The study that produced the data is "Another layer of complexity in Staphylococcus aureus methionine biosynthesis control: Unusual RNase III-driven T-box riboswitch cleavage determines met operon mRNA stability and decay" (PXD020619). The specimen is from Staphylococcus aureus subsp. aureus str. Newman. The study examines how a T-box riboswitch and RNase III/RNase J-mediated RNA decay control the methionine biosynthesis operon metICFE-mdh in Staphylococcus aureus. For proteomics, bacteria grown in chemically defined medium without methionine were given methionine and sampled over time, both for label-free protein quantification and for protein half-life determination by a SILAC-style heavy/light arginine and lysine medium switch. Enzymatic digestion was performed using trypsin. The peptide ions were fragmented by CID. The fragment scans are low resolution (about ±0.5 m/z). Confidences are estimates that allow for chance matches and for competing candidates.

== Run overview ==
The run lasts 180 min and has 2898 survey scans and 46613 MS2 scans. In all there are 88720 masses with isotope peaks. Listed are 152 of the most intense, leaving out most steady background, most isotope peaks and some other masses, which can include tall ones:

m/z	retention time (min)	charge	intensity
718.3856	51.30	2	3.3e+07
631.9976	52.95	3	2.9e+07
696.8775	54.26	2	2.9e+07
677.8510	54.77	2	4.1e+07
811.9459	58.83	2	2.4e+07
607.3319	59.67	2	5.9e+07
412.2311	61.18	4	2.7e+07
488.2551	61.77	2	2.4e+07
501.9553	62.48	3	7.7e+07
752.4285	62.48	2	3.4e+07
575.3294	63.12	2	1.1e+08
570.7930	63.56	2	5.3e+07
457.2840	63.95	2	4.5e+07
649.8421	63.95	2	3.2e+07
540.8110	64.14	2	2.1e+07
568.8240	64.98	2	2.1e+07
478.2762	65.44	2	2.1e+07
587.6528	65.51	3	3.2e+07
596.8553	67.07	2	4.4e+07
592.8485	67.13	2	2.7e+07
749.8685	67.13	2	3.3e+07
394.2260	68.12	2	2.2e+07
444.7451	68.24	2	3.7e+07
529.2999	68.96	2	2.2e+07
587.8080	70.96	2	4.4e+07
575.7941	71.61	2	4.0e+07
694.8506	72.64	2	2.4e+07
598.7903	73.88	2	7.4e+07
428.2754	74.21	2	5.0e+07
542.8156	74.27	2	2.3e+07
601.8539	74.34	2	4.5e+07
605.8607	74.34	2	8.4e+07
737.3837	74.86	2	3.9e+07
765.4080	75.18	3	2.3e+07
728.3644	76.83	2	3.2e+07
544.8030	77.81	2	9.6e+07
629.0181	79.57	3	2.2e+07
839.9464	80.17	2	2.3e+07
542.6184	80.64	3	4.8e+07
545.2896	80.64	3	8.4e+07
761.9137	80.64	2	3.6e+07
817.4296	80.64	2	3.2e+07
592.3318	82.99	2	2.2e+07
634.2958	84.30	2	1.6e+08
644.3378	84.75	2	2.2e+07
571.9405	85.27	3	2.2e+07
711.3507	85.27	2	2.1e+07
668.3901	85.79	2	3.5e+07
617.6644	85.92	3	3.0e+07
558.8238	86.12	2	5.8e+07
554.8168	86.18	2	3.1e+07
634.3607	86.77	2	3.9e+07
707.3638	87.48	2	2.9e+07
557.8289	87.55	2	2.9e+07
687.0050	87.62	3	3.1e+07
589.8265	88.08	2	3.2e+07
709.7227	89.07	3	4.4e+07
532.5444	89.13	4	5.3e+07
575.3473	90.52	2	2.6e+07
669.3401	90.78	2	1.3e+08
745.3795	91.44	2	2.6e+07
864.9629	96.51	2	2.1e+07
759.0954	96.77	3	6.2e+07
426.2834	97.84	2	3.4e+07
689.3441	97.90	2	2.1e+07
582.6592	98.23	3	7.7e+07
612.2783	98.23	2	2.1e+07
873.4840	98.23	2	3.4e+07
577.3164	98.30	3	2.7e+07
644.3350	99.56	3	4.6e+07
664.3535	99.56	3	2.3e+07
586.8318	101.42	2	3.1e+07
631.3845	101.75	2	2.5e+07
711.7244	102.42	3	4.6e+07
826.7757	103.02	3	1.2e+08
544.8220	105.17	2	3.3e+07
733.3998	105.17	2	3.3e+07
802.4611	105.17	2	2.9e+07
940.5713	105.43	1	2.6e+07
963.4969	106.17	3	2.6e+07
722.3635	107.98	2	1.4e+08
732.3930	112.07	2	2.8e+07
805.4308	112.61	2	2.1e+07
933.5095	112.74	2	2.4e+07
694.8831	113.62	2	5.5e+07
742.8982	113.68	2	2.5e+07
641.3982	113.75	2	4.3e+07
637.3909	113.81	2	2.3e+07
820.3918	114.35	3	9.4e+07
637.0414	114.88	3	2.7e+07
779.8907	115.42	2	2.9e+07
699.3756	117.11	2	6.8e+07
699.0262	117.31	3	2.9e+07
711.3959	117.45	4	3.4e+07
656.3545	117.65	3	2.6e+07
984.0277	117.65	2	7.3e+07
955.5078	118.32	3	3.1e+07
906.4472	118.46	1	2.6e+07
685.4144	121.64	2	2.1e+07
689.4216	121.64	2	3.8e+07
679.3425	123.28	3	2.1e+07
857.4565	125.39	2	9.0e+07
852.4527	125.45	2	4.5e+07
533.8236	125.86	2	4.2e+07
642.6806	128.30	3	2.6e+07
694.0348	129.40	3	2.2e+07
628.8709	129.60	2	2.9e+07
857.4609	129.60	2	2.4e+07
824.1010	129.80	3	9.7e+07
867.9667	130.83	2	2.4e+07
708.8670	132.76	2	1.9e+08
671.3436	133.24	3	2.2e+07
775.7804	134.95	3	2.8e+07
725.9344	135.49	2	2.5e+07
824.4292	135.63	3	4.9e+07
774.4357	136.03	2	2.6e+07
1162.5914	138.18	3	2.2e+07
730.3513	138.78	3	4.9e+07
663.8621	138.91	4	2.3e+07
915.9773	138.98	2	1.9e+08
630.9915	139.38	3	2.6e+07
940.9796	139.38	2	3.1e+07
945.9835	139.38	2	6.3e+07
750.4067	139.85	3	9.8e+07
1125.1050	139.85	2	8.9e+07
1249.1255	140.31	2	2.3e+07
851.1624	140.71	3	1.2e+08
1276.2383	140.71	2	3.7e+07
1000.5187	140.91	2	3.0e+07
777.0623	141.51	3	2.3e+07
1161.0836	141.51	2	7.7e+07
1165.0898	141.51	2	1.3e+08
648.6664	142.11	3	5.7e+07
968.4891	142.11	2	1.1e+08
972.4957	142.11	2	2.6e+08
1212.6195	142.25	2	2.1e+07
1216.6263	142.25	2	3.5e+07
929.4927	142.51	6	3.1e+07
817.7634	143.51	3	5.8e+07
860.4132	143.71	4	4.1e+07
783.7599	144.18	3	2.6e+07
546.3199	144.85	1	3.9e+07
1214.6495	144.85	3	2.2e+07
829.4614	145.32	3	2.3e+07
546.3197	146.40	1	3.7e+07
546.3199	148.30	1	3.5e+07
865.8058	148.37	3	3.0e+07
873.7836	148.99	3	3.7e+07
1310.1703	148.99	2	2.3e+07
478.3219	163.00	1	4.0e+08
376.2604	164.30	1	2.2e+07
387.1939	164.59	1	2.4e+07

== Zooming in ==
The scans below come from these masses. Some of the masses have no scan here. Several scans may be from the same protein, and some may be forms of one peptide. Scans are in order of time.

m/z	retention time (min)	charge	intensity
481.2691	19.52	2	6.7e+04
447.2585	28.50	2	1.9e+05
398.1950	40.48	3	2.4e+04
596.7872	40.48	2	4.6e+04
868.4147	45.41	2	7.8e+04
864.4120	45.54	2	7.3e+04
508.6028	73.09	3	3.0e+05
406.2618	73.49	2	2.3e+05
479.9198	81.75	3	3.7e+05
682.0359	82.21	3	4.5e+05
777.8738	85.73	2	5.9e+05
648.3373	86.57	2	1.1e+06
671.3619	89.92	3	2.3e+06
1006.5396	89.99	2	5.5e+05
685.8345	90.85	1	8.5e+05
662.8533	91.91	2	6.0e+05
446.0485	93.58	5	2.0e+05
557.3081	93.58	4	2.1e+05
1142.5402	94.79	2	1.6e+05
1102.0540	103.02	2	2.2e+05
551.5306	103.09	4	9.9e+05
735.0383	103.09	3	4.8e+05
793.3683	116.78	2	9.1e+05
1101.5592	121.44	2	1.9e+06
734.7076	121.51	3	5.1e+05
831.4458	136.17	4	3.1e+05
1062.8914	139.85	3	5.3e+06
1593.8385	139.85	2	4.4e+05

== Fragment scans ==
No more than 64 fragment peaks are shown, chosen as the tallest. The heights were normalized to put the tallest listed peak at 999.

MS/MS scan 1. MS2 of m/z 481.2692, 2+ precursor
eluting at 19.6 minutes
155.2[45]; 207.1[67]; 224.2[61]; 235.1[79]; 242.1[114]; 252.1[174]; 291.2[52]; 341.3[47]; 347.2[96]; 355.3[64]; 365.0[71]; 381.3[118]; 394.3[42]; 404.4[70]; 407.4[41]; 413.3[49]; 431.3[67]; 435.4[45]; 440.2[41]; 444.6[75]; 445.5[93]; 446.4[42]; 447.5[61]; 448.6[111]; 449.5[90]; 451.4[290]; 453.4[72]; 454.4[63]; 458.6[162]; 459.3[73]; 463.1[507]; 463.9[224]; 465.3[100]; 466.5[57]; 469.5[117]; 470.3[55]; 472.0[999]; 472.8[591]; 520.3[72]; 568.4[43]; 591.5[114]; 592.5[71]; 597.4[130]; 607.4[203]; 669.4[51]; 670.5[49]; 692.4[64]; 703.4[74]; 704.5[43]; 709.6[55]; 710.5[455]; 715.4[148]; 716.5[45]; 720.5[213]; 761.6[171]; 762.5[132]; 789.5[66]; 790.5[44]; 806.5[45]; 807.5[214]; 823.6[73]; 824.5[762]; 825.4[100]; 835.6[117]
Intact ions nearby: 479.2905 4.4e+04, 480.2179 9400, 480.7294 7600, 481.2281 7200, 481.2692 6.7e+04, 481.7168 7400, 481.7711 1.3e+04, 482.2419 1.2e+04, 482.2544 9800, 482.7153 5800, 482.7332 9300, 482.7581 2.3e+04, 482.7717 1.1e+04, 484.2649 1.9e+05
ID: HNLNQLSK[Label:13C(6)15N(2)]
Certainty: 0.99
Alternative assignments: none
Marked peaks: 155.2 y1, 242.1 y2, 355.3 y3, 597.4 y5, 710.5 y6, 824.5 y7, 252.1 b2, 607.4 b5, 720.5 b6, 807.5 b7, 465.3 y4-H2O, 806.5 y7-H2O, 235.1 b2-NH3, 347.2 b3-H2O, 703.4 b6-NH3, 789.5 b7-H2O, 472.0 precursor-H2O²⁺, 704.5 b6-NH3 13C, 825.4 y7 13C

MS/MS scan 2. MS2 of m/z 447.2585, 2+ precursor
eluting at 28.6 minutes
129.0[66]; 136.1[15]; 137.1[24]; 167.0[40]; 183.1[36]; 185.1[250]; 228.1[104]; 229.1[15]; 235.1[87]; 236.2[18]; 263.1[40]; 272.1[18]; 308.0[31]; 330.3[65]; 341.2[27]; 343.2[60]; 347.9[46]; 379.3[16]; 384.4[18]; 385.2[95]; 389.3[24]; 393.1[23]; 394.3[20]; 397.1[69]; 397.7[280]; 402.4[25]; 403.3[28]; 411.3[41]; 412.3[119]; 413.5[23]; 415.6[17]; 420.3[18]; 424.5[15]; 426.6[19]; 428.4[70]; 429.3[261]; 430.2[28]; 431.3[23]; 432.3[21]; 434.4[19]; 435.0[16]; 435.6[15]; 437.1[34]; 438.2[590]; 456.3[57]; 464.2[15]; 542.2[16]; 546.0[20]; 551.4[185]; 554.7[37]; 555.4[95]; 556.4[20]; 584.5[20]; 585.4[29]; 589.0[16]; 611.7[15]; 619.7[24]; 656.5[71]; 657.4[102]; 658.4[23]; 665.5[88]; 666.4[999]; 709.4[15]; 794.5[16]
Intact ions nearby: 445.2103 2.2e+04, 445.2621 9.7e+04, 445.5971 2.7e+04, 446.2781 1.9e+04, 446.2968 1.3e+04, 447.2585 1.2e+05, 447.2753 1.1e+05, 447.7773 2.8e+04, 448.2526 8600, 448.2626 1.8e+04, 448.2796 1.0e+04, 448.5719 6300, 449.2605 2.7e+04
ID: LNDLR[Label:13C(6)15N(4)]SR[Label:13C(6)15N(4)]
Certainty: 0.35
Alternative assignments: another sequence or form, 0.65
Marked peaks: 185.1 y1, 551.4 y4, 666.4 y5, 228.1 b2, 343.2 b3, 456.3 b4

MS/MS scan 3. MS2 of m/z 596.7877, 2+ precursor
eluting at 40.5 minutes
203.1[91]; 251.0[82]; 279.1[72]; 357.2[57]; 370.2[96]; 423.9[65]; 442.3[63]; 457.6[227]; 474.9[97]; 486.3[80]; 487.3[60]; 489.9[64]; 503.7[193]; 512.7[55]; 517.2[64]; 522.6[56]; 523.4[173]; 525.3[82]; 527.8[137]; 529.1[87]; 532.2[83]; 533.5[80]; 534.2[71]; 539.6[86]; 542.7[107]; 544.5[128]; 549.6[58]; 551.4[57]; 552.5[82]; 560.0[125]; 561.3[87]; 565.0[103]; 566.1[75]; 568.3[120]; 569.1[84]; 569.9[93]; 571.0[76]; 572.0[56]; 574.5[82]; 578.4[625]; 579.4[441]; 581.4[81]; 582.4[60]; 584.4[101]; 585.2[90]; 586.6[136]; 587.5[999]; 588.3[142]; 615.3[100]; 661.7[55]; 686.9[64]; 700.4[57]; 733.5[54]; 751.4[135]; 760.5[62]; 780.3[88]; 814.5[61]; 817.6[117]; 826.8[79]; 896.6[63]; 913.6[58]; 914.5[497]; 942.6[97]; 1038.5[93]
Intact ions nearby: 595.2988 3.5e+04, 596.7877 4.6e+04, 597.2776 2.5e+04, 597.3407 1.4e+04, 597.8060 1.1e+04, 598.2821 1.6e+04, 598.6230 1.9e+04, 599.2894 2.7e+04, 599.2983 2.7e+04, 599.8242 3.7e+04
ID: FMYK[Label:13C(6)15N(2)]EEAMK[Label:13C(6)15N(2)]
Certainty: 0.99
Alternative assignments: none
Marked peaks: 357.2 y3, 486.3 y4, 615.3 y5, 751.4 y6, 914.5 y7, 523.4 y8²⁺, 279.1 b2, 442.3 b3, 578.4 b4, 1038.5 b8, 733.5 y6-H2O, 896.6 y7-H2O, 587.5 precursor-H2O²⁺

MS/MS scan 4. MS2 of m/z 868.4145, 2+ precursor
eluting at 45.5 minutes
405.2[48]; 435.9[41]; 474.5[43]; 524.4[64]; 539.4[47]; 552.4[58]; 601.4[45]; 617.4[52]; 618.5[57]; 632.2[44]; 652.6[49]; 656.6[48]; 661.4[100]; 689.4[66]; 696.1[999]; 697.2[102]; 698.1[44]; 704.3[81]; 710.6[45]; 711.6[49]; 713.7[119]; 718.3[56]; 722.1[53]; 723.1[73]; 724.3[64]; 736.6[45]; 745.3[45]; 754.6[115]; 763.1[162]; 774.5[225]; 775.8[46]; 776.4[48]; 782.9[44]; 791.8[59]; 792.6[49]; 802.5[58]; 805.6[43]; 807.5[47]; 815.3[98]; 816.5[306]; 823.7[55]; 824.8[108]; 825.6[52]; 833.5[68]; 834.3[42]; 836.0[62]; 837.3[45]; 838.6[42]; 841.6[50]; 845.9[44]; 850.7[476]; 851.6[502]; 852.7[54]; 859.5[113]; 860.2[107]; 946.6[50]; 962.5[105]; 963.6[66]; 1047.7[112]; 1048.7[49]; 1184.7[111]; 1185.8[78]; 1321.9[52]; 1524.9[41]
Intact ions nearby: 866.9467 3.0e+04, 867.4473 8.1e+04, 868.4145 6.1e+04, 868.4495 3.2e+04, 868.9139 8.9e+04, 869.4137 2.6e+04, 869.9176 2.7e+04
ID: GLMIHHTGDANDYVGK[Label:13C(6)15N(2)]
Certainty: 0.99
Alternative assignments: none
Marked peaks: 474.5 y4, 774.5 y7, 946.6 y9, 1047.7 y10, 1184.7 y11, 552.4 b5, 689.4 b6, 962.5 b9, 713.7 b13²⁺, 763.1 b14²⁺, 704.3 b13-H2O²⁺, 661.4 a6 or y12²⁺, 859.5 precursor-H2O²⁺, 963.6 b9 13C, 1048.7 y10 13C, 1185.8 y11 13C

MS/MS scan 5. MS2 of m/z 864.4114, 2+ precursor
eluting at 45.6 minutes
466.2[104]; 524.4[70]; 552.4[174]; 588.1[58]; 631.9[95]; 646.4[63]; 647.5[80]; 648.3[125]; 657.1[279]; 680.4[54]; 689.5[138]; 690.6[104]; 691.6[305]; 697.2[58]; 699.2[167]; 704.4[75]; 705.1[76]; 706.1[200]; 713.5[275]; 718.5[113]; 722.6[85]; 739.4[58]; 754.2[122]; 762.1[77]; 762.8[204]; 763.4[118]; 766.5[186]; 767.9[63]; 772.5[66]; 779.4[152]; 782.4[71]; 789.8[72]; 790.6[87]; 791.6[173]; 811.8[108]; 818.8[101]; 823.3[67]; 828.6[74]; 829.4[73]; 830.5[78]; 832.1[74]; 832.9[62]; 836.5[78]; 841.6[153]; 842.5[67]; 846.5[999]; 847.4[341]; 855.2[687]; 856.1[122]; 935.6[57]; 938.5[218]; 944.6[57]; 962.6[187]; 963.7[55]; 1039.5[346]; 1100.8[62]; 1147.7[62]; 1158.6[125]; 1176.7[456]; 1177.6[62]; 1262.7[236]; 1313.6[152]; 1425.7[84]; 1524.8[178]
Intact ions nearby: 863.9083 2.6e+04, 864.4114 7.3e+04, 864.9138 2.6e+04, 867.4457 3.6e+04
Against scan 4, the neutral mass is about 8.01 Da lighter. The peaks in common include that scan's b5, b6, b9 and b13²⁺. Shifted by that mass: that scan's y4 to 466.2, y7 to 766.5, y9 to 938.5, y10 to 1039.5, y11 to 1176.7.
ID: GLMIHHTGDANDYVGK
Certainty: 0.99
Alternative assignments: none
Marked peaks: 466.2 y4, 766.5 y7, 938.5 y9, 1039.5 y10, 1176.7 y11, 1313.6 y12, 779.4 y14²⁺, 552.4 b5, 689.5 b6, 790.6 b7, 962.6 b9, 1147.7 b11, 1262.7 b12, 631.9 b12²⁺, 1425.7 b13, 713.5 b13²⁺, 1524.8 b14, 791.6 b15²⁺, 1158.6 y11-H2O, 648.3 y12-H2O²⁺, 772.5 b7-H2O, 830.5 b8-NH3, 944.6 b9-H2O, 524.4 a5, 855.2 precursor-H2O²⁺, 963.7 b9 13C, 1177.6 y11 13C

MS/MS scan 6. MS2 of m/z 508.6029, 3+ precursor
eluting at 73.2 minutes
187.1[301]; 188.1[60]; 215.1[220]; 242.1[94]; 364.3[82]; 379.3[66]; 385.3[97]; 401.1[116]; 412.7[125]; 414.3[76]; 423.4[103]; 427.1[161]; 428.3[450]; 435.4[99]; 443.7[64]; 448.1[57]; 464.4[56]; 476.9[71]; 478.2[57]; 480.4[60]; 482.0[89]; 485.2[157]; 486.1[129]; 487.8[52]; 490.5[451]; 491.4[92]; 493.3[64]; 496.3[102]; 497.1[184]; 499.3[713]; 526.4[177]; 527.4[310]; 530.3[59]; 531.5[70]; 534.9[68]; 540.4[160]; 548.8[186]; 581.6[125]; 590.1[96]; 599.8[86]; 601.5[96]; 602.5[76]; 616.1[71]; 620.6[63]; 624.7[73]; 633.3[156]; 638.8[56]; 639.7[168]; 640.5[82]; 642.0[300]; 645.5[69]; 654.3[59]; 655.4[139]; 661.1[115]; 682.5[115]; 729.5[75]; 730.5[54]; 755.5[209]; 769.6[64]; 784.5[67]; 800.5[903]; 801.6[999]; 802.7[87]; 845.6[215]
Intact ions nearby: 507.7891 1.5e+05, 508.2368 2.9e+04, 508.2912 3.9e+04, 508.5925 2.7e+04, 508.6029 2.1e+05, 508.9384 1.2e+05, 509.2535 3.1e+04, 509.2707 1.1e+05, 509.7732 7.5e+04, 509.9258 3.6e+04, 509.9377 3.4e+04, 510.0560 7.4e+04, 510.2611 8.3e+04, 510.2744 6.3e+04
ID: LYHDLLNQVADSK[Label:13C(6)15N(2)]
Certainty: 0.99
Alternative assignments: none
Marked peaks: 242.1 y2, 428.3 y4, 527.4 y5, 655.4 y6, 769.6 y7, 385.3 y7²⁺, 414.3 b3, 755.5 b6, 435.4 b7²⁺, 499.3 b8²⁺, 548.8 b9²⁺, 642.0 b11²⁺, 490.5 b8-H2O²⁺

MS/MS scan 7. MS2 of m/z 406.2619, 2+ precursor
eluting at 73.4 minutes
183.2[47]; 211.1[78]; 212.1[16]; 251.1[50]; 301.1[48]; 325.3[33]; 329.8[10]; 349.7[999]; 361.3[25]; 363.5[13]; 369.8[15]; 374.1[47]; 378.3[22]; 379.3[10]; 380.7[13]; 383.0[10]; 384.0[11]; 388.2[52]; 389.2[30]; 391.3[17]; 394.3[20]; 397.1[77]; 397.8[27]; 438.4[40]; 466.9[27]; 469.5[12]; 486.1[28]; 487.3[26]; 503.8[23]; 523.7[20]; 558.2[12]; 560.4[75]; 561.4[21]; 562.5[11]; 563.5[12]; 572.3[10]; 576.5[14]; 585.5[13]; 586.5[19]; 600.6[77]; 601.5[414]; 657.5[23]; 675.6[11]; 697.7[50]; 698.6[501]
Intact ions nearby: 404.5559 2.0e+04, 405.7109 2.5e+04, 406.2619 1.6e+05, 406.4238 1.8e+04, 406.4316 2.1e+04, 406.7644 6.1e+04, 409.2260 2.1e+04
ID: LPYLLGK[Label:13C(6)15N(2)]
Certainty: 0.99
Alternative assignments: none
Marked peaks: 325.3 y3, 438.4 y4, 601.5 y5, 698.6 y6, 349.7 y6²⁺, 600.6 b5, 657.5 b6, 183.2 a2

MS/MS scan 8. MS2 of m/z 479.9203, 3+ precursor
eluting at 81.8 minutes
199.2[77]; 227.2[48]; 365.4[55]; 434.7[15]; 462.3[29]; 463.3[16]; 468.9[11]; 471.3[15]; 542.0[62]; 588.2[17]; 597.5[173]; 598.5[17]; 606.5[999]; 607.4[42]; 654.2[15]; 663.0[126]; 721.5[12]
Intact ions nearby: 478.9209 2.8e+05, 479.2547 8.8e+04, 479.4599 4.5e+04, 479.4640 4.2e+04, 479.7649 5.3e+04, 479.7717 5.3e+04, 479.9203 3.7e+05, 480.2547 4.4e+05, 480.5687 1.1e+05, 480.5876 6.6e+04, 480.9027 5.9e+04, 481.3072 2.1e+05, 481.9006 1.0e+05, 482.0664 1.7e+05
ID: LIETLFGEDQHK[Label:13C(6)15N(2)]
Certainty: 0.90
Alternative assignments: none
Marked peaks: 542.0 y9²⁺, 606.5 y10²⁺, 663.0 y11²⁺, 227.2 b2, 597.5 y10-H2O²⁺, 199.2 a2

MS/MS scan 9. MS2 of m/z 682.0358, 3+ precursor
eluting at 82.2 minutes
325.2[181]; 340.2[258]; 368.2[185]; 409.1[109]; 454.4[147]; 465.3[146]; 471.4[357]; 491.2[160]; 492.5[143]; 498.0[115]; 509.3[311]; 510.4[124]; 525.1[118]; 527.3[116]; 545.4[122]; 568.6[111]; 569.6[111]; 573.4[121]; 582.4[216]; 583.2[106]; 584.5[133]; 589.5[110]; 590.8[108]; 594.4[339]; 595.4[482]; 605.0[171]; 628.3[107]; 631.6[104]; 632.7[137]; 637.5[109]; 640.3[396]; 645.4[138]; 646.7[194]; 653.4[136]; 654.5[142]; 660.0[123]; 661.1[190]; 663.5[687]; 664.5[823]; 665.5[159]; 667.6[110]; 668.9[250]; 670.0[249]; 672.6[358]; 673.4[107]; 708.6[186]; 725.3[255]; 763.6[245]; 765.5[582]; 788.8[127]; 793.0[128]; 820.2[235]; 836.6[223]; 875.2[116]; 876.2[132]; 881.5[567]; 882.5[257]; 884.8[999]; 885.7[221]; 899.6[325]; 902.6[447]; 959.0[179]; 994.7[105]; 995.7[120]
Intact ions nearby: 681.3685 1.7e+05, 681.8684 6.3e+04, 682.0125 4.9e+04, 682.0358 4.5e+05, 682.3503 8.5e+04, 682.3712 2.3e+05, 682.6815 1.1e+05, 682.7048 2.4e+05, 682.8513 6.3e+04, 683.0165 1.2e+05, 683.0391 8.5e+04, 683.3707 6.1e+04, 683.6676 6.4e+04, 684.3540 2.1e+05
ID: M[Oxidation]VNVILDK[Label:13C(6)15N(2)]EAAAGLPEDVK[Label:13C(6)15N(2)]
Certainty: 0.99
Alternative assignments: none
Marked peaks: 595.4 y5, 708.6 y6, 765.5 y7, 836.6 y8, 454.4 y9²⁺, 793.0 y15²⁺, 899.6 y17²⁺, 573.4 b5, 605.0 b11²⁺, 640.3 b12²⁺, 668.9 b13²⁺

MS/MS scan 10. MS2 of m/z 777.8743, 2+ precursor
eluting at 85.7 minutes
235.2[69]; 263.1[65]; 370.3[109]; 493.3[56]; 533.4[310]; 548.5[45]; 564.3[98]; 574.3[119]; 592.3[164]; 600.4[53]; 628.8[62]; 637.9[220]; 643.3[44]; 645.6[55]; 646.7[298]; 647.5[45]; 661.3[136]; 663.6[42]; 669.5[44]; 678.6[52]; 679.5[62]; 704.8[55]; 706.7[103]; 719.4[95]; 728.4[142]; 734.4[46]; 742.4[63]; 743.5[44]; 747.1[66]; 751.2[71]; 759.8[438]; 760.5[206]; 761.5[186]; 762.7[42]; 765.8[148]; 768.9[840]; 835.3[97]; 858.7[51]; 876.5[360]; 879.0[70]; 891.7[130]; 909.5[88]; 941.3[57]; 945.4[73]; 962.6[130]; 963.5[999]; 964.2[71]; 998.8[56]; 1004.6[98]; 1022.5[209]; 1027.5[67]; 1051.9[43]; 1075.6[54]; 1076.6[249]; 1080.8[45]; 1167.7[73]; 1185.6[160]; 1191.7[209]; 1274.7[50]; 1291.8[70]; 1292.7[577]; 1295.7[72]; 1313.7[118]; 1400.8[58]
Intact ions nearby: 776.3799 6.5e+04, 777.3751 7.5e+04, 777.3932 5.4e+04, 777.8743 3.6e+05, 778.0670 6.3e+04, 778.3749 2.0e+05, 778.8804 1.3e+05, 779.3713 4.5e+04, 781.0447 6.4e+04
ID: VYTDLSDDLYQSK[Label:13C(6)15N(2)]
Certainty: 0.99
Alternative assignments: none
Marked peaks: 370.3 y3, 533.4 y4, 761.5 y6, 876.5 y7, 963.5 y8, 1076.6 y9, 1191.7 y10, 1292.7 y11, 728.4 y12²⁺, 263.1 b2, 592.3 b5, 679.5 b6, 909.5 b8, 1022.5 b9, 1185.6 b10, 1313.7 b11, 1400.8 b12, 1274.7 y11-H2O, 637.9 y11-H2O²⁺, 719.4 y12-H2O²⁺, 574.3 b5-H2O, 661.3 b6-H2O, 1004.6 b9-H2O, 1167.7 b10-H2O, 1295.7 b11-H2O, 235.2 a2, 564.3 a5, 768.9 precursor-H2O²⁺

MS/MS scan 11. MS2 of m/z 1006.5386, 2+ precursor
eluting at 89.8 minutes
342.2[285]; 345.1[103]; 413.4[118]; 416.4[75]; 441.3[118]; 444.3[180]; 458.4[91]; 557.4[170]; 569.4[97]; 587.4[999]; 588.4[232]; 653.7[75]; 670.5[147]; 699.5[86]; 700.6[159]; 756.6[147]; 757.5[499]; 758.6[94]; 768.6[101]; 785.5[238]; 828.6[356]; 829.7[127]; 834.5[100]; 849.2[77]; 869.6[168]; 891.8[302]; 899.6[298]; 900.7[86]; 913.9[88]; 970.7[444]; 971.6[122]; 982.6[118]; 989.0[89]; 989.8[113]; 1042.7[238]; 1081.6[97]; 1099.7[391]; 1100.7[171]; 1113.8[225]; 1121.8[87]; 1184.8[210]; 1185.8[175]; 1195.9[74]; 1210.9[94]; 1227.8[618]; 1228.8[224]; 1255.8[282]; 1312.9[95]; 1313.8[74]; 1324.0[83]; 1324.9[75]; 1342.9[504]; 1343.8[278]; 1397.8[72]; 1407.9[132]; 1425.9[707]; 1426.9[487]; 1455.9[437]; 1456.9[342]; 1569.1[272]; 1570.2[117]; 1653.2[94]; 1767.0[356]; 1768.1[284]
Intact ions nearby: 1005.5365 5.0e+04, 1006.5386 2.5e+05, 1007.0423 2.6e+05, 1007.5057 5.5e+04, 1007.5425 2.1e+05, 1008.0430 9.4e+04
ID: MVNVILDKEAAAGLPEDVK
Certainty: 0.99
Alternative assignments: none
Marked peaks: 587.4 y5, 700.6 y6, 757.5 y7, 828.6 y8, 899.6 y9, 970.7 y10, 1099.7 y11, 1227.8 y12, 1342.9 y13, 1455.9 y14, 1569.1 y15, 891.8 y17²⁺, 345.1 b3, 444.3 b4, 557.4 b5, 670.5 b6, 785.5 b7, 1042.7 b9, 1113.8 b10, 1184.8 b11, 1255.8 b12, 1312.9 b13, 1425.9 b14, 1767.0 b17, 569.4 y5-H2O, 1081.6 y11-H2O, 653.7 b6-NH3, 768.6 b7-NH3, 1407.9 b14-H2O, 416.4 a4, 1397.8 a14, 588.4 y5 13C, 758.6 y7 13C, 829.7 y8 13C, 900.7 y9 13C, 971.6 y10 13C, 1100.7 y11 13C, 1185.8 b11 13C, 1228.8 y12 13C, 1313.8 b13 13C, 1343.8 y13 13C, 1426.9 b14 13C, 1456.9 y14 13C, 1570.2 y15 13C, 1768.1 b17 13C

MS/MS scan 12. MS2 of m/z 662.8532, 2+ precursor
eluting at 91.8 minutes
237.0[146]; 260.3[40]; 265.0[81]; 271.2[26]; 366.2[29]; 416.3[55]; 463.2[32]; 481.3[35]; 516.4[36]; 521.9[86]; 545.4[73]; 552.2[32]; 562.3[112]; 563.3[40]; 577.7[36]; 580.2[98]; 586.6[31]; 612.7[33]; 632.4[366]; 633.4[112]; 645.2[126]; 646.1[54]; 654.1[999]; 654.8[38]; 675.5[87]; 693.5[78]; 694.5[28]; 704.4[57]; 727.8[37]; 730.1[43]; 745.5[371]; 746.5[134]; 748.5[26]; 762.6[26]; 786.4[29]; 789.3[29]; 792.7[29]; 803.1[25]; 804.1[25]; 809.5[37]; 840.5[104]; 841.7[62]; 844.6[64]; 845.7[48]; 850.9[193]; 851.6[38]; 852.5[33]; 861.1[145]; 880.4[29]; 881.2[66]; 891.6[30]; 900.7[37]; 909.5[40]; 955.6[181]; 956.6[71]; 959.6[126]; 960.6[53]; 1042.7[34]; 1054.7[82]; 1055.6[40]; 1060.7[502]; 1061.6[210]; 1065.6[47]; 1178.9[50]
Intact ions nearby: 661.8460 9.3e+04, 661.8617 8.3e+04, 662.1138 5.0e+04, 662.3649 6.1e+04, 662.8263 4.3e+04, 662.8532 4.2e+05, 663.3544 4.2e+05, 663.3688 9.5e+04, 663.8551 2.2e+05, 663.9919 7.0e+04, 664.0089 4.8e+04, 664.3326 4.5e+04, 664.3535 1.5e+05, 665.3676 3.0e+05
ID: TYTDVLSEGVIK
Certainty: 0.99
Alternative assignments: none
Marked peaks: 260.3 y2, 416.3 y4, 545.4 y5, 632.4 y6, 745.5 y7, 844.6 y8, 959.6 y9, 1060.7 y10, 265.0 b2, 366.2 b3, 481.3 b4, 580.2 b5, 693.5 b6, 909.5 b8, 1065.6 b10, 1042.7 y10-H2O, 521.9 y10-H2O²⁺, 463.2 b4-H2O, 562.3 b5-H2O, 675.5 b6-H2O, 237.0 a2, 654.1 precursor-H2O²⁺, 633.4 y6 13C, 694.5 b6 13C, 746.5 y7 13C, 960.6 y9 13C, 1061.6 y10 13C

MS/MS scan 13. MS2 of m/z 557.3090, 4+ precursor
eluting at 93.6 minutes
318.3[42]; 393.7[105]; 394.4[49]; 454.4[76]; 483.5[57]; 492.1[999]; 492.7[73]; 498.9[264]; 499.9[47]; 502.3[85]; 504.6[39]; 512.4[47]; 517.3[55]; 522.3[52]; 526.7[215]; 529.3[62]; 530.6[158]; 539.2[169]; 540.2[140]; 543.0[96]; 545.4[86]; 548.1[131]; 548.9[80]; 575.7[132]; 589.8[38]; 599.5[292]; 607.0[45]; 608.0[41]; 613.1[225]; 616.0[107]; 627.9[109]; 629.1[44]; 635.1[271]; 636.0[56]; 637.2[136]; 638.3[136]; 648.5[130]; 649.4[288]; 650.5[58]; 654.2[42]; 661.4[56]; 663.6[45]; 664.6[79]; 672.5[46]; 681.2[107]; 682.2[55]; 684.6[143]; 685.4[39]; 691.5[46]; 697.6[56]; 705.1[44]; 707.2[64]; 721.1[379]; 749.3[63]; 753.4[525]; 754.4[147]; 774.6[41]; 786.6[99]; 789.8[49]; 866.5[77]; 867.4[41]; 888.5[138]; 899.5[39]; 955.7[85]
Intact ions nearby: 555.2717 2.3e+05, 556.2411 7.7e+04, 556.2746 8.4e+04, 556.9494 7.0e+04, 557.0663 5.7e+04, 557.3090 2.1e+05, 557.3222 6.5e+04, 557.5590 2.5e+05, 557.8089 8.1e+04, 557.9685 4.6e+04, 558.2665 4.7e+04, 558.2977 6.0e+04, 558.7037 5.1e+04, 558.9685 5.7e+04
ID: LR[Label:13C(6)15N(4)]ENDDLK[Label:13C(6)15N(2)]DIPIHFAIYK[Label:13C(6)15N(2)]
Certainty: 0.99
Alternative assignments: none
Marked peaks: 318.3 y2, 502.3 y4, 649.4 y5, 786.6 y6, 393.7 y6²⁺, 899.5 y7, 498.9 y8²⁺, 613.1 y10²⁺, 681.2 y11²⁺, 492.1 y12³⁺, 530.6 y13³⁺, 753.4 b6, 866.5 b7, 616.0 b10²⁺, 664.6 b11²⁺, 721.1 b12²⁺, 599.5 b15³⁺, 637.2 b16³⁺, 650.5 y5 13C, 754.4 b6 13C, 867.4 b7 13C

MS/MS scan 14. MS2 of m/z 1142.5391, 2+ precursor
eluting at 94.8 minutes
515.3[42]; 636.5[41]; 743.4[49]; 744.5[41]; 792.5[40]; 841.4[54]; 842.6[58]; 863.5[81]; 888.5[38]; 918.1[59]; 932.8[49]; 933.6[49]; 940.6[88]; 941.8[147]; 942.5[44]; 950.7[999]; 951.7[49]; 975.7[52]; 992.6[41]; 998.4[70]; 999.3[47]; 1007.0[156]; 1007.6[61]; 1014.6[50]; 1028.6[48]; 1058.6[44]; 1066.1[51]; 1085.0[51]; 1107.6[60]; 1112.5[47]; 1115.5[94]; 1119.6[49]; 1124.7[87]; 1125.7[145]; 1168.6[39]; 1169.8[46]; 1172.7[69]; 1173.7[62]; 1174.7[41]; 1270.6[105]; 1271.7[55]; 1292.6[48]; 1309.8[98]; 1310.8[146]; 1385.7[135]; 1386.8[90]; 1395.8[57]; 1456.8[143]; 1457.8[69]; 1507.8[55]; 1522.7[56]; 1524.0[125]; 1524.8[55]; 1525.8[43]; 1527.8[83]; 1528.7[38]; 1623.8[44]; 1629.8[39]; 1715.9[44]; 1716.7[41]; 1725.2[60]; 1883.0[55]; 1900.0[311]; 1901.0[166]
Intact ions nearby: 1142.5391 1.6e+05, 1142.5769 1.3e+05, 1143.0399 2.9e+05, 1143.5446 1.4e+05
ID: SALLPSSTAADYDENLNNNFK
Certainty: 0.99
Alternative assignments: none
Marked peaks: 636.5 y5, 863.5 y7, 992.6 y8, 1107.6 y9, 1270.6 y10, 1385.7 y11, 1456.8 y12, 1527.8 y13, 1715.9 y15, 1900.0 y17, 950.7 y17²⁺, 1007.0 y18²⁺, 1014.6 b11, 1292.6 b13, 1883.0 y17-NH3, 941.8 y17-H2O²⁺, 1507.8 a15, 1271.7 y10 13C, 1386.8 y11 13C, 1457.8 y12 13C, 1528.7 y13 13C, 1716.7 y15 13C, 1901.0 y17 13C

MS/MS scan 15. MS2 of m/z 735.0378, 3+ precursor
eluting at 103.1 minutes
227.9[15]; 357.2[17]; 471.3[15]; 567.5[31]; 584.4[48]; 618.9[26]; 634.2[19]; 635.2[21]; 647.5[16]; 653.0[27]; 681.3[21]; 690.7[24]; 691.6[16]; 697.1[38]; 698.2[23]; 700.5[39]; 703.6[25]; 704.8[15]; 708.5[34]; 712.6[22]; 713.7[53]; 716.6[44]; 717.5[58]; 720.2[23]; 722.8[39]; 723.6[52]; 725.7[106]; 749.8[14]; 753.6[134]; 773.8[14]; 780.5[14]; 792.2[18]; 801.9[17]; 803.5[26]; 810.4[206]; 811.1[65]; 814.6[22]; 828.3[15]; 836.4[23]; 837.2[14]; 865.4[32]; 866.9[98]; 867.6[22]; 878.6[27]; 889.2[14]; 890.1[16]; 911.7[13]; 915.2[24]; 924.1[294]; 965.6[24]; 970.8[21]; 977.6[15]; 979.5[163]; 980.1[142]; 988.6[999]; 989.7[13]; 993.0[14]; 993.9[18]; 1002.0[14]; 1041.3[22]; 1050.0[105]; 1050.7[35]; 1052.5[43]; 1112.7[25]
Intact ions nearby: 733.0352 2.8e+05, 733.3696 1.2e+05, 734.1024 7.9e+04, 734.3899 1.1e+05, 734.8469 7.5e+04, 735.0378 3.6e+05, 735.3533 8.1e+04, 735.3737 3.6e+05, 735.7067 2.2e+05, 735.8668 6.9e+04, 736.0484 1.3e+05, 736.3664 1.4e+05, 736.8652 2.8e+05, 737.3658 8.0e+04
ID: NIENLNPGDSVDHFFLVHK[Label:13C(6)15N(2)]
Certainty: 0.99
Alternative assignments: none
Marked peaks: 618.9 y10²⁺, 753.6 y13²⁺, 810.4 y14²⁺, 866.9 y15²⁺, 924.1 y16²⁺, 988.6 y17²⁺, 584.4 b5, 979.5 y17-H2O²⁺, 681.3 b6-NH3

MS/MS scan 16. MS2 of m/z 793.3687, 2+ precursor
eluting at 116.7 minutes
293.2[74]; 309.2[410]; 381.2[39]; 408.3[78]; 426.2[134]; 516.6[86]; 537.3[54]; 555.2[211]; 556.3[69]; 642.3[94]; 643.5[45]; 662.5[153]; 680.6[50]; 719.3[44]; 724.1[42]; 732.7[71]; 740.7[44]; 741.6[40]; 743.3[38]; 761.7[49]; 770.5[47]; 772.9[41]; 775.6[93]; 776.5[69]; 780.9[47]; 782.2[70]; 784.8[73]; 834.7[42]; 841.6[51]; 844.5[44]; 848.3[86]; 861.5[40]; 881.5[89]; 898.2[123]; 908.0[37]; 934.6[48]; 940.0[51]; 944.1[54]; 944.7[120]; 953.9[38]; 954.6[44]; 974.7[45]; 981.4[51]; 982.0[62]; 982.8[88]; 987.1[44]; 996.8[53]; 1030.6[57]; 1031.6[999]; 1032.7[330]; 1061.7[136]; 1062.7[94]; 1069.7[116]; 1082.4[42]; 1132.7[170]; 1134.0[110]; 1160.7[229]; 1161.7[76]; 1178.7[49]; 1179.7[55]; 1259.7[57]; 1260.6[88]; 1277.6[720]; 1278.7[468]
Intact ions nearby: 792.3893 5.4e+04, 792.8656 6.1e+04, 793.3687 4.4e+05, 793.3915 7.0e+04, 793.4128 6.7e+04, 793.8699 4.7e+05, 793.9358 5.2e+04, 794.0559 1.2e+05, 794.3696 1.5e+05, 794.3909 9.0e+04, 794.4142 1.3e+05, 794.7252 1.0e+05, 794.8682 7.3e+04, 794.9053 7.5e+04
ID: DFYEPYESFVPGK[Label:13C(6)15N(2)]
Certainty: 0.99
Alternative assignments: none
Marked peaks: 309.2 y3, 642.3 y6, 934.6 y8, 1031.6 y9, 516.6 y9²⁺, 1160.7 y10, 662.5 y11²⁺, 426.2 b3, 555.2 b4, 1178.7 b9, 1277.6 b10, 1259.7 b10-H2O, 556.3 b4 13C, 1032.7 y9 13C, 1161.7 y10 13C, 1278.7 b10 13C

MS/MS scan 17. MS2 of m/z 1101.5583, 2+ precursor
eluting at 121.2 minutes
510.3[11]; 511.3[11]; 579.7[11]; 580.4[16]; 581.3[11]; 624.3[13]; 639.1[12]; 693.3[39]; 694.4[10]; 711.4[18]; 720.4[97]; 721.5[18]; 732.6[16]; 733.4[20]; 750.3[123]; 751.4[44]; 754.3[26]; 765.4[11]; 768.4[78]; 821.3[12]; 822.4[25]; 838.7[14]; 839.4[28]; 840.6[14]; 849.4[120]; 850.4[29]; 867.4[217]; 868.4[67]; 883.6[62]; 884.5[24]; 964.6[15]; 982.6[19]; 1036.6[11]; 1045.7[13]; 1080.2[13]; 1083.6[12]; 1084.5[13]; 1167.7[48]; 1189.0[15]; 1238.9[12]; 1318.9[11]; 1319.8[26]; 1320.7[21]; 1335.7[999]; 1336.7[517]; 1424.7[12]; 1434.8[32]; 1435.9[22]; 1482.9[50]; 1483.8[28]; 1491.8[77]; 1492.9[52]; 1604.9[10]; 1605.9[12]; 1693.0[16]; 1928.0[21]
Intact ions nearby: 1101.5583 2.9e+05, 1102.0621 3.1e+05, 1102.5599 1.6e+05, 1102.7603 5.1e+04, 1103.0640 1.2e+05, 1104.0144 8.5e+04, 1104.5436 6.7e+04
ID: SYFEALGVPAGQVYPIAYEK
Certainty: 0.99
Alternative assignments: none
Marked peaks: 720.4 y6, 883.6 y7, 982.6 y8, 1167.7 y10, 1335.7 y12, 1434.8 y13, 1491.8 y14, 768.4 b7, 867.4 b8, 1319.8 b13, 1482.9 b14, 693.3 b6-H2O, 750.3 b7-H2O, 849.4 b8-H2O, 839.4 a8, 694.4 b6-H2O 13C, 721.5 y6 13C, 850.4 b8-H2O 13C, 868.4 b8 13C, 884.5 y7 13C, 1320.7 b13 13C, 1336.7 y12 13C, 1435.9 y13 13C, 1483.8 b14 13C, 1492.9 y14 13C

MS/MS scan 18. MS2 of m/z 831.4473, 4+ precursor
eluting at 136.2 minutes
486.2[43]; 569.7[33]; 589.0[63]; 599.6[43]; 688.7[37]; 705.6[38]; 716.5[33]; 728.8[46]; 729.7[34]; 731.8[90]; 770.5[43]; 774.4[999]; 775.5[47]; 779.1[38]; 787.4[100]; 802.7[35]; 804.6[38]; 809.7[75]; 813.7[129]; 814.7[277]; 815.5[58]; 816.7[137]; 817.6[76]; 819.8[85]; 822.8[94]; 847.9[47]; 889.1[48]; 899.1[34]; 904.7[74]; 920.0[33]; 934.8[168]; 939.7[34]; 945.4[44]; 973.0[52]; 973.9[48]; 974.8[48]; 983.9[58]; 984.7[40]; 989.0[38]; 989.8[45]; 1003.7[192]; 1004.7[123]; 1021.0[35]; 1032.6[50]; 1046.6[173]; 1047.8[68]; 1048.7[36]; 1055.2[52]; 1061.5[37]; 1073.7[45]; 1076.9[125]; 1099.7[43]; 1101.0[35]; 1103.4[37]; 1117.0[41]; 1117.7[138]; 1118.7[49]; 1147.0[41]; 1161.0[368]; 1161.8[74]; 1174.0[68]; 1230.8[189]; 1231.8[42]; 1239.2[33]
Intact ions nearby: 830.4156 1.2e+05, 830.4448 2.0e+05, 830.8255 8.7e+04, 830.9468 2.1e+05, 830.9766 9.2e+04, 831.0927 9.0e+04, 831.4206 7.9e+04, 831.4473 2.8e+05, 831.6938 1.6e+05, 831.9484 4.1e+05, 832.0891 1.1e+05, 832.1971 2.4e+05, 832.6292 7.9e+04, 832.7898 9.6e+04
ID: K[Label:13C(6)15N(2)]SYFEALGVPAGQVYPIAYEK[Label:13C(6)15N(2)]DAIELIADK[Label:13C(6)15N(2)]
Certainty: 0.65
Alternative assignments: another sequence or form, 0.35
Marked peaks: 809.7 y7, 934.8 y16²⁺, 1076.9 y19²⁺, 1161.0 y21²⁺, 774.4 y21³⁺, 904.7 b8, 1003.7 b9, 716.5 b6-H2O, 1004.7 b9 13C

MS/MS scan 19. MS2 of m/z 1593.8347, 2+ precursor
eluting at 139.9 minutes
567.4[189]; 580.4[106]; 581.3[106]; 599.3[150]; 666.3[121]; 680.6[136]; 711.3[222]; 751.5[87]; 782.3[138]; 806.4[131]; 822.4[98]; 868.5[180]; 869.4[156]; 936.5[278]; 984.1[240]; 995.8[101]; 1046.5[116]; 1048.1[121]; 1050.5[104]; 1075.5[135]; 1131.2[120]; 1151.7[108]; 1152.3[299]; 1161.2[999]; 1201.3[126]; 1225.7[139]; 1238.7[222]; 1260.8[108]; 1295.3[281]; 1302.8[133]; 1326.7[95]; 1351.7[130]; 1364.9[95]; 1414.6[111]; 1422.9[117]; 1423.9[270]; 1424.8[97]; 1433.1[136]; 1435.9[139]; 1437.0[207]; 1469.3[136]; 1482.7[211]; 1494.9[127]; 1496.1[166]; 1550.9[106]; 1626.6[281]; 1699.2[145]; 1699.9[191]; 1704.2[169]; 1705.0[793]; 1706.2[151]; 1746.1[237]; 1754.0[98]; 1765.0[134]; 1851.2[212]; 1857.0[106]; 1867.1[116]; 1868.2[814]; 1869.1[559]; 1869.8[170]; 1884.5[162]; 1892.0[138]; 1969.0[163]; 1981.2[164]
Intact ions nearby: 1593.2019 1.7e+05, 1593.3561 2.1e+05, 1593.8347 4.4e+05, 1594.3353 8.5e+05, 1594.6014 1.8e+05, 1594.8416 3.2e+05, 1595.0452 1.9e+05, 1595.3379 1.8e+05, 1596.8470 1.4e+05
Against scan 17, this peptide measures about 984.55 Da heavier. Shared peaks include scan 17's b14. Shifted by that mass: that scan's y6 to 1705.0 (y15 here), y7 to 1868.2 (y16 here).
ID: SYFEALGVPAGQVYPIAYEK[Label:13C(6)15N(2)]DAIELIADK[Label:13C(6)15N(2)]
Certainty: 0.90
Alternative assignments: none
Marked peaks: 567.4 y5, 995.8 y9, 1260.8 y11, 1423.9 y12, 1494.9 y13, 1705.0 y15, 1868.2 y16, 984.1 y17²⁺, 1048.1 y18²⁺, 1238.7 y23²⁺, 1295.3 y24²⁺, 711.3 b6, 1482.7 b14, 580.4 b5-H2O, 936.5 a9, 1424.8 y12 13C, 1706.2 y15 13C, 1869.1 y16 13C

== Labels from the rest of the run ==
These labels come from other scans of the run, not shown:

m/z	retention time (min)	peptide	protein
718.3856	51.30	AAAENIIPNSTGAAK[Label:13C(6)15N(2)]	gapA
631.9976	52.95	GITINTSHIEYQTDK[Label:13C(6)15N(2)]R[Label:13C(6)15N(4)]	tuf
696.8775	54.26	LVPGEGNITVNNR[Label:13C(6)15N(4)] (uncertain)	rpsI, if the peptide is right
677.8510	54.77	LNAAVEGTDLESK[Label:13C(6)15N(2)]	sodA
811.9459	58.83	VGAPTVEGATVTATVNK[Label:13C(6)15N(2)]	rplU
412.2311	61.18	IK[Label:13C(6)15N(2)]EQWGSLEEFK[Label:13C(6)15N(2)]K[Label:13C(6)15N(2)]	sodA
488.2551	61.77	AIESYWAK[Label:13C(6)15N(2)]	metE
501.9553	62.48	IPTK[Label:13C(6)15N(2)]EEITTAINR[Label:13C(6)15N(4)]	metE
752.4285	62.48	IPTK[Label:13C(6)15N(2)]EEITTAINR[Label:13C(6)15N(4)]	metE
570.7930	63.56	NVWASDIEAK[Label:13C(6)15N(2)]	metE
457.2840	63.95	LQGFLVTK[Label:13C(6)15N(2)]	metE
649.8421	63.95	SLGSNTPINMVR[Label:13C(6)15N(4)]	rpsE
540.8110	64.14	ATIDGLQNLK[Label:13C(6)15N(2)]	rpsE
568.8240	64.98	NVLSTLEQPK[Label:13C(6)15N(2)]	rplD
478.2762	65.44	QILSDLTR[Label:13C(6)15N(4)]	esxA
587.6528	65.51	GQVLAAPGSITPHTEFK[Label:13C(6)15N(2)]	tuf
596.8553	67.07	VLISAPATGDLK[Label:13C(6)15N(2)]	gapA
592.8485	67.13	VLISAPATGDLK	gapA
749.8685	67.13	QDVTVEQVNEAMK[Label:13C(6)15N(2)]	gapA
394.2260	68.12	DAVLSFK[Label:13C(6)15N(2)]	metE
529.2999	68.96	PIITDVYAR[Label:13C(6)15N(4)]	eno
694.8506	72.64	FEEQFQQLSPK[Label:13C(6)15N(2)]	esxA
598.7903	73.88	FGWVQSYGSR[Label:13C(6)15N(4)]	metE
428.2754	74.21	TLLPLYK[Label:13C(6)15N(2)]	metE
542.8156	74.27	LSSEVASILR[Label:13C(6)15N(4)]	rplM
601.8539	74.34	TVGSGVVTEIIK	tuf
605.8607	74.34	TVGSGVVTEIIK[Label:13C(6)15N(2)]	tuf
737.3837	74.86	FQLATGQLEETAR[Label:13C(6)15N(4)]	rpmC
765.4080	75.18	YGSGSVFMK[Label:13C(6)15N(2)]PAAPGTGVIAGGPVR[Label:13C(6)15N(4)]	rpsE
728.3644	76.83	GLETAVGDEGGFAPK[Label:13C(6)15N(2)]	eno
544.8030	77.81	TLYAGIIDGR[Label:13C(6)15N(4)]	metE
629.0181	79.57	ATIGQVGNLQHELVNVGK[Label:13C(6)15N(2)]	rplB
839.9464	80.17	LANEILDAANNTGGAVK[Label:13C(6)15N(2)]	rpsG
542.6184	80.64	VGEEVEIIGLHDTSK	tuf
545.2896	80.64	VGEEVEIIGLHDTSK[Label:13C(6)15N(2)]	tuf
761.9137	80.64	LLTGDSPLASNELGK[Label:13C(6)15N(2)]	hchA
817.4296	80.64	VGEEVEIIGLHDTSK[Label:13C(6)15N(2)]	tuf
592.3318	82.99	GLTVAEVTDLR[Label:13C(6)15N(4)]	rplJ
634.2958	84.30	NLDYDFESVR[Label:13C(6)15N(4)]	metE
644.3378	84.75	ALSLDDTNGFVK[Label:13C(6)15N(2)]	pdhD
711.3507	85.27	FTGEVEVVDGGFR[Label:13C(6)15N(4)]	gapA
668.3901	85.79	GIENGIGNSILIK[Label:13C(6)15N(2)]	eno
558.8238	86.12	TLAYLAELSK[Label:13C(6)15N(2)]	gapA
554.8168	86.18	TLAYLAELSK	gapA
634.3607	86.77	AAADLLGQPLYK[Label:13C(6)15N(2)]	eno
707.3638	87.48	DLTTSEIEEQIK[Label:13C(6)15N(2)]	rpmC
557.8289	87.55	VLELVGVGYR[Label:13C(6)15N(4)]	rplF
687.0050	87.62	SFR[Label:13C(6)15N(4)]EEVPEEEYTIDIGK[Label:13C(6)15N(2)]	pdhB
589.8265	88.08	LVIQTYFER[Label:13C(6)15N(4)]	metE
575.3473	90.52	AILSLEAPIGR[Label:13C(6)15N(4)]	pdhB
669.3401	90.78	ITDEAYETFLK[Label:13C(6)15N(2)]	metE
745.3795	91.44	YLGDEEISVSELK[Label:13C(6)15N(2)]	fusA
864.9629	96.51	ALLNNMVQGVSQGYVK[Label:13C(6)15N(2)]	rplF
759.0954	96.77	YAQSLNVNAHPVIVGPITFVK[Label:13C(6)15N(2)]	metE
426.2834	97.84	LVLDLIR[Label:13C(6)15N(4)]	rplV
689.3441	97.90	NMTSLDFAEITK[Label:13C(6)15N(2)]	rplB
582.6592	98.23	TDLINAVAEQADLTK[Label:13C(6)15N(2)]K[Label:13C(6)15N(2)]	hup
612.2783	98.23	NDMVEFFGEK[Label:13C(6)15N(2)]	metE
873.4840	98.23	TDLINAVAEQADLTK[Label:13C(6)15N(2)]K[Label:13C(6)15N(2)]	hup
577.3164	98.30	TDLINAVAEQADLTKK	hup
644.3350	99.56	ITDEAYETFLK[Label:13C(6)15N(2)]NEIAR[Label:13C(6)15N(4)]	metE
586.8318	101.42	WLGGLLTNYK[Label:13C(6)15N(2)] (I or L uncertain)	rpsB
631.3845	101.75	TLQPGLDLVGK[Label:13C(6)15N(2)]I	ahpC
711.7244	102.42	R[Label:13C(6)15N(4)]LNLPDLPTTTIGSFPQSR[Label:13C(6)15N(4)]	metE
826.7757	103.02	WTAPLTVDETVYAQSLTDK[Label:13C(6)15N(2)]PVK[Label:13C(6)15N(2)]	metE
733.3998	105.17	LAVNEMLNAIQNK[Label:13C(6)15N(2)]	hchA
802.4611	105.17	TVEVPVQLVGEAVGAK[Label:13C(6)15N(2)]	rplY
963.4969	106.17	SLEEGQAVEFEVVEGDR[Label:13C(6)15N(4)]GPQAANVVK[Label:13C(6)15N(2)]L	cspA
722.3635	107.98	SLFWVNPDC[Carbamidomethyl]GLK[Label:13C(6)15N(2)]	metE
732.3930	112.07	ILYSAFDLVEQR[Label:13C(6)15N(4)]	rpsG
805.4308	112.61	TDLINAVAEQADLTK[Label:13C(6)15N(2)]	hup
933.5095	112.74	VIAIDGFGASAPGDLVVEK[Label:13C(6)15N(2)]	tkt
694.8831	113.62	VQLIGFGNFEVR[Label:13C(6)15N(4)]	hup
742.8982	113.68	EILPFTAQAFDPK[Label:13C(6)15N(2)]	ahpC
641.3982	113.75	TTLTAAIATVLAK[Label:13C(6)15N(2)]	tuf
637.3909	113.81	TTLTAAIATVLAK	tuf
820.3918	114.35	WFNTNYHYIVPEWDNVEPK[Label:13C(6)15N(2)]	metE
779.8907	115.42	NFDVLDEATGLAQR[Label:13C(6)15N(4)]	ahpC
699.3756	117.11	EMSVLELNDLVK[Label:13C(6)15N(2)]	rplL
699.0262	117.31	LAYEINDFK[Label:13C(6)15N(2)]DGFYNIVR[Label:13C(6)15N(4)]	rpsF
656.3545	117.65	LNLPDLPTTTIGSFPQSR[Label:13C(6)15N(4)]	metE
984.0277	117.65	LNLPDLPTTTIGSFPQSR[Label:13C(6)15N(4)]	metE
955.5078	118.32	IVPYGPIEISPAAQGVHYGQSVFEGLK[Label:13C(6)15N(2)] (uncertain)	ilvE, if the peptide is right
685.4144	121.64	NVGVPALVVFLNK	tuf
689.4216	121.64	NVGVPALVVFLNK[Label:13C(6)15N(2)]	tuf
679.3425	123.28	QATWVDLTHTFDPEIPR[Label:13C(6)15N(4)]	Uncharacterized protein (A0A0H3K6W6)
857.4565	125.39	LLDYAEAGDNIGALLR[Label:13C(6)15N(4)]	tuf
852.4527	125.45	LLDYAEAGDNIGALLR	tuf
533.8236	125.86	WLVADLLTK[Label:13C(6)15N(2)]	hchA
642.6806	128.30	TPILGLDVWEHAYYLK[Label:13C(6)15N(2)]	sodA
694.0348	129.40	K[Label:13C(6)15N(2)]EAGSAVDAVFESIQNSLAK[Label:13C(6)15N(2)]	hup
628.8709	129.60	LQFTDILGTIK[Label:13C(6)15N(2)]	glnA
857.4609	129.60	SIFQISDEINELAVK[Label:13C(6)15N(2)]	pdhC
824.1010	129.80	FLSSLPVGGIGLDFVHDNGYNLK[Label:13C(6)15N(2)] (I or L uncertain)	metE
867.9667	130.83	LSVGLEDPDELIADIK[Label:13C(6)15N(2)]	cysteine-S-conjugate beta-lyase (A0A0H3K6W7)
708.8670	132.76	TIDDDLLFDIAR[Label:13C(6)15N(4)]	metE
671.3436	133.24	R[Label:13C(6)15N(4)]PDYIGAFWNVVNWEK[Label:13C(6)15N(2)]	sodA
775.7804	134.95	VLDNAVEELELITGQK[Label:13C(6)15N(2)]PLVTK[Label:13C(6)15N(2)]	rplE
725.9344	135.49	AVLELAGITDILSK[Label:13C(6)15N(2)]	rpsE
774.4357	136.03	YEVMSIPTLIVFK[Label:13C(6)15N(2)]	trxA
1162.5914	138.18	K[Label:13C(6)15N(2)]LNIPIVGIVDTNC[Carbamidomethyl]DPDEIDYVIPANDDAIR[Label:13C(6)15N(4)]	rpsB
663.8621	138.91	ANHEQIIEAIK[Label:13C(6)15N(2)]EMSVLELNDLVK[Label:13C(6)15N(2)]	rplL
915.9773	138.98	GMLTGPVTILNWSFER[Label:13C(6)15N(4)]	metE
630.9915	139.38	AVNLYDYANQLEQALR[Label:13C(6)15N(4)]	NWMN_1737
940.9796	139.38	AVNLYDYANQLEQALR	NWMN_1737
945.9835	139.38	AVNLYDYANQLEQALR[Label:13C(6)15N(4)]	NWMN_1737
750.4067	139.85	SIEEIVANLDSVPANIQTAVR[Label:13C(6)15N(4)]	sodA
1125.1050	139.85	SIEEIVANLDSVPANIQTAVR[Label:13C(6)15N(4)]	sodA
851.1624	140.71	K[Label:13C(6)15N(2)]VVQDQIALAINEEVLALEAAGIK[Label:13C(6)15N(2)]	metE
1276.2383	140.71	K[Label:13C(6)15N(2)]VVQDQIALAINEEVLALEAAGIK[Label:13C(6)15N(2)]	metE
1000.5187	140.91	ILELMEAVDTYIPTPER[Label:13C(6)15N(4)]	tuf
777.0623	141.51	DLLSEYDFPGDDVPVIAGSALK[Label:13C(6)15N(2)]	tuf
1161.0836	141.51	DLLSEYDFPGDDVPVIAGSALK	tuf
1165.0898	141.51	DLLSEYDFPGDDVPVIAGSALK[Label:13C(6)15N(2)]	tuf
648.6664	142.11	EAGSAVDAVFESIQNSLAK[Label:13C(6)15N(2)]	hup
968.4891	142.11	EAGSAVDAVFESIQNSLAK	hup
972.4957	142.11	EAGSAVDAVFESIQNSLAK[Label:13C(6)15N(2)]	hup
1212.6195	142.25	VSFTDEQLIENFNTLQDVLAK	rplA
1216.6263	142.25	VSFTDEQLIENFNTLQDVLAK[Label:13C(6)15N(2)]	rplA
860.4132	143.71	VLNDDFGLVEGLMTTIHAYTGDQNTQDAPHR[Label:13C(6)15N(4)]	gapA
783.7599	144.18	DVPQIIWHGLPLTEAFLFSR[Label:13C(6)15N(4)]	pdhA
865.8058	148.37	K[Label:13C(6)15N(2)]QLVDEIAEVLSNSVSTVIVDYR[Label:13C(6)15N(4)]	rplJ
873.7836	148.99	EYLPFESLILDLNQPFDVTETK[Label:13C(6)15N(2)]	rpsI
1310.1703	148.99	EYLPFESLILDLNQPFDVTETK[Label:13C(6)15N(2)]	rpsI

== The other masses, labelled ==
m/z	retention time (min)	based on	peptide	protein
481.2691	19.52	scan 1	HNLNQLSK[Label:13C(6)15N(2)]	YhaN AAA domain-containing protein (A0A0H3K8Z9)
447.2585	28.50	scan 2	LNDLR[Label:13C(6)15N(4)]SR[Label:13C(6)15N(4)] (only a guess)	gltB, if the peptide is right
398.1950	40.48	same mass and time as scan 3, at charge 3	FMYK[Label:13C(6)15N(2)]EEAMK[Label:13C(6)15N(2)]	Uncharacterized protein (A0A0H3KAH3)
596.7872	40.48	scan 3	FMYK[Label:13C(6)15N(2)]EEAMK[Label:13C(6)15N(2)]	Uncharacterized protein (A0A0H3KAH3)
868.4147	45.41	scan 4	GLMIHHTGDANDYVGK[Label:13C(6)15N(2)]	gltB
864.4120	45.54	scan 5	GLMIHHTGDANDYVGK	gltB
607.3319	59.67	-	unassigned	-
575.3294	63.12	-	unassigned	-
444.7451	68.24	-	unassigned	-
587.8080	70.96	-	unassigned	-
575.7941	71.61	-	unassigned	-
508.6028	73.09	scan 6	LYHDLLNQVADSK[Label:13C(6)15N(2)]	Uncharacterized protein (A0A0H3KAH3)
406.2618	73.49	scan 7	LPYLLGK[Label:13C(6)15N(2)]	Uncharacterized protein (A0A0H3K6H8)
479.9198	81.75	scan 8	LIETLFGEDQHK[Label:13C(6)15N(2)]	gltB
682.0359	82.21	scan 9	M[Oxidation]VNVILDK[Label:13C(6)15N(2)]EAAAGLPEDVK[Label:13C(6)15N(2)]	Uncharacterized protein (A0A0H3KHB9)
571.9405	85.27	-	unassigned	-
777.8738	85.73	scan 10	VYTDLSDDLYQSK[Label:13C(6)15N(2)]	gltB
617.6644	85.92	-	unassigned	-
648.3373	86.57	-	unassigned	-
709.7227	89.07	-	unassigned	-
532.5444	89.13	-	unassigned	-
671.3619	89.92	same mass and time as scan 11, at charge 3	MVNVILDKEAAAGLPEDVK	Uncharacterized protein (A0A0H3KHB9)
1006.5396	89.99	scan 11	MVNVILDKEAAAGLPEDVK	Uncharacterized protein (A0A0H3KHB9)
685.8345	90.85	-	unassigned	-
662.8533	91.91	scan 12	TYTDVLSEGVIK	gltB
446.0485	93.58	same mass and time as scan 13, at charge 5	LR[Label:13C(6)15N(4)]ENDDLK[Label:13C(6)15N(2)]DIPIHFAIYK[Label:13C(6)15N(2)]	camS
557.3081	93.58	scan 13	LR[Label:13C(6)15N(4)]ENDDLK[Label:13C(6)15N(2)]DIPIHFAIYK[Label:13C(6)15N(2)]	camS
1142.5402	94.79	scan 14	SALLPSSTAADYDENLNNNFK	camS
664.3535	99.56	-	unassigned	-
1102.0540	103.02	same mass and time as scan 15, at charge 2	NIENLNPGDSVDHFFLVHK[Label:13C(6)15N(2)]	Cmp binding factor 1 (A0A0H3KHB0)
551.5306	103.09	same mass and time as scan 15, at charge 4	NIENLNPGDSVDHFFLVHK[Label:13C(6)15N(2)]	Cmp binding factor 1 (A0A0H3KHB0)
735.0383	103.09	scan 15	NIENLNPGDSVDHFFLVHK[Label:13C(6)15N(2)]	Cmp binding factor 1 (A0A0H3KHB0)
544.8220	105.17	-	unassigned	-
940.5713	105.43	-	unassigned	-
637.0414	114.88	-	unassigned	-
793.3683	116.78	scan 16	DFYEPYESFVPGK[Label:13C(6)15N(2)]	Uncharacterized protein (A0A0H3K6H8)
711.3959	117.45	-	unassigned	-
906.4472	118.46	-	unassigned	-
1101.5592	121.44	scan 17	SYFEALGVPAGQVYPIAYEK	Uncharacterized protein (A0A0H3KHB9)
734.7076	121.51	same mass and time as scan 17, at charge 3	SYFEALGVPAGQVYPIAYEK	Uncharacterized protein (A0A0H3KHB9)
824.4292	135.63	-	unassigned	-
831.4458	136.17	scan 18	K[Label:13C(6)15N(2)]SYFEALGVPAGQVYPIAYEK[Label:13C(6)15N(2)]DAIELIADK[Label:13C(6)15N(2)] (uncertain)	Uncharacterized protein (A0A0H3KHB9), if the peptide is right
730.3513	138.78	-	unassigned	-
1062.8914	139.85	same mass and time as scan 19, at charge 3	SYFEALGVPAGQVYPIAYEK[Label:13C(6)15N(2)]DAIELIADK[Label:13C(6)15N(2)]	Uncharacterized protein (A0A0H3KHB9)
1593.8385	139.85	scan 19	SYFEALGVPAGQVYPIAYEK[Label:13C(6)15N(2)]DAIELIADK[Label:13C(6)15N(2)]	Uncharacterized protein (A0A0H3KHB9)
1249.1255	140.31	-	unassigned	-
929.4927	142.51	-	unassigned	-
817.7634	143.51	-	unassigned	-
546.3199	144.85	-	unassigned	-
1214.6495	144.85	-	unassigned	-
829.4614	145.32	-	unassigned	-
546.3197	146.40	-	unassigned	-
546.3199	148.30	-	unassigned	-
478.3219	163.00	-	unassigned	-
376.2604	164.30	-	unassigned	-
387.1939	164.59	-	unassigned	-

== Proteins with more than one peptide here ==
- Scans 3 and 6: 2 peptides of Uncharacterized protein (NWMN_2434, A0A0H3KAH3). These scans cover residues 46-54 and 156-168 of its 322 residues.
- Scans 4, 5, 8, 10 and 12: 4 peptides of Glutamate synthase, large subunit (gltB, A0A0H3KEH4). These scans cover residues 203-215, 263-274, 697-708 and 1280-1295 of its 1499 residues. Scan 2 may belong here too.
- Scans 7 and 16: 2 peptides of Uncharacterized protein (NWMN_0191, A0A0H3K6H8). These scans cover residues 265-271 and 502-514 of its 562 residues.
- Scans 9, 11, 17 and 19: 3 peptides of Uncharacterized protein (NWMN_1746, A0A0H3KHB9). These scans cover residues 73-101 and 173-191 of its 199 residues. Scan 18 may belong here too.
- Scans 13 and 14: 2 peptides of CamS sex pheromone cAM373 (camS, A0A0H3KHJ9). These scans cover residues 232-249 and 284-304 of its 399 residues.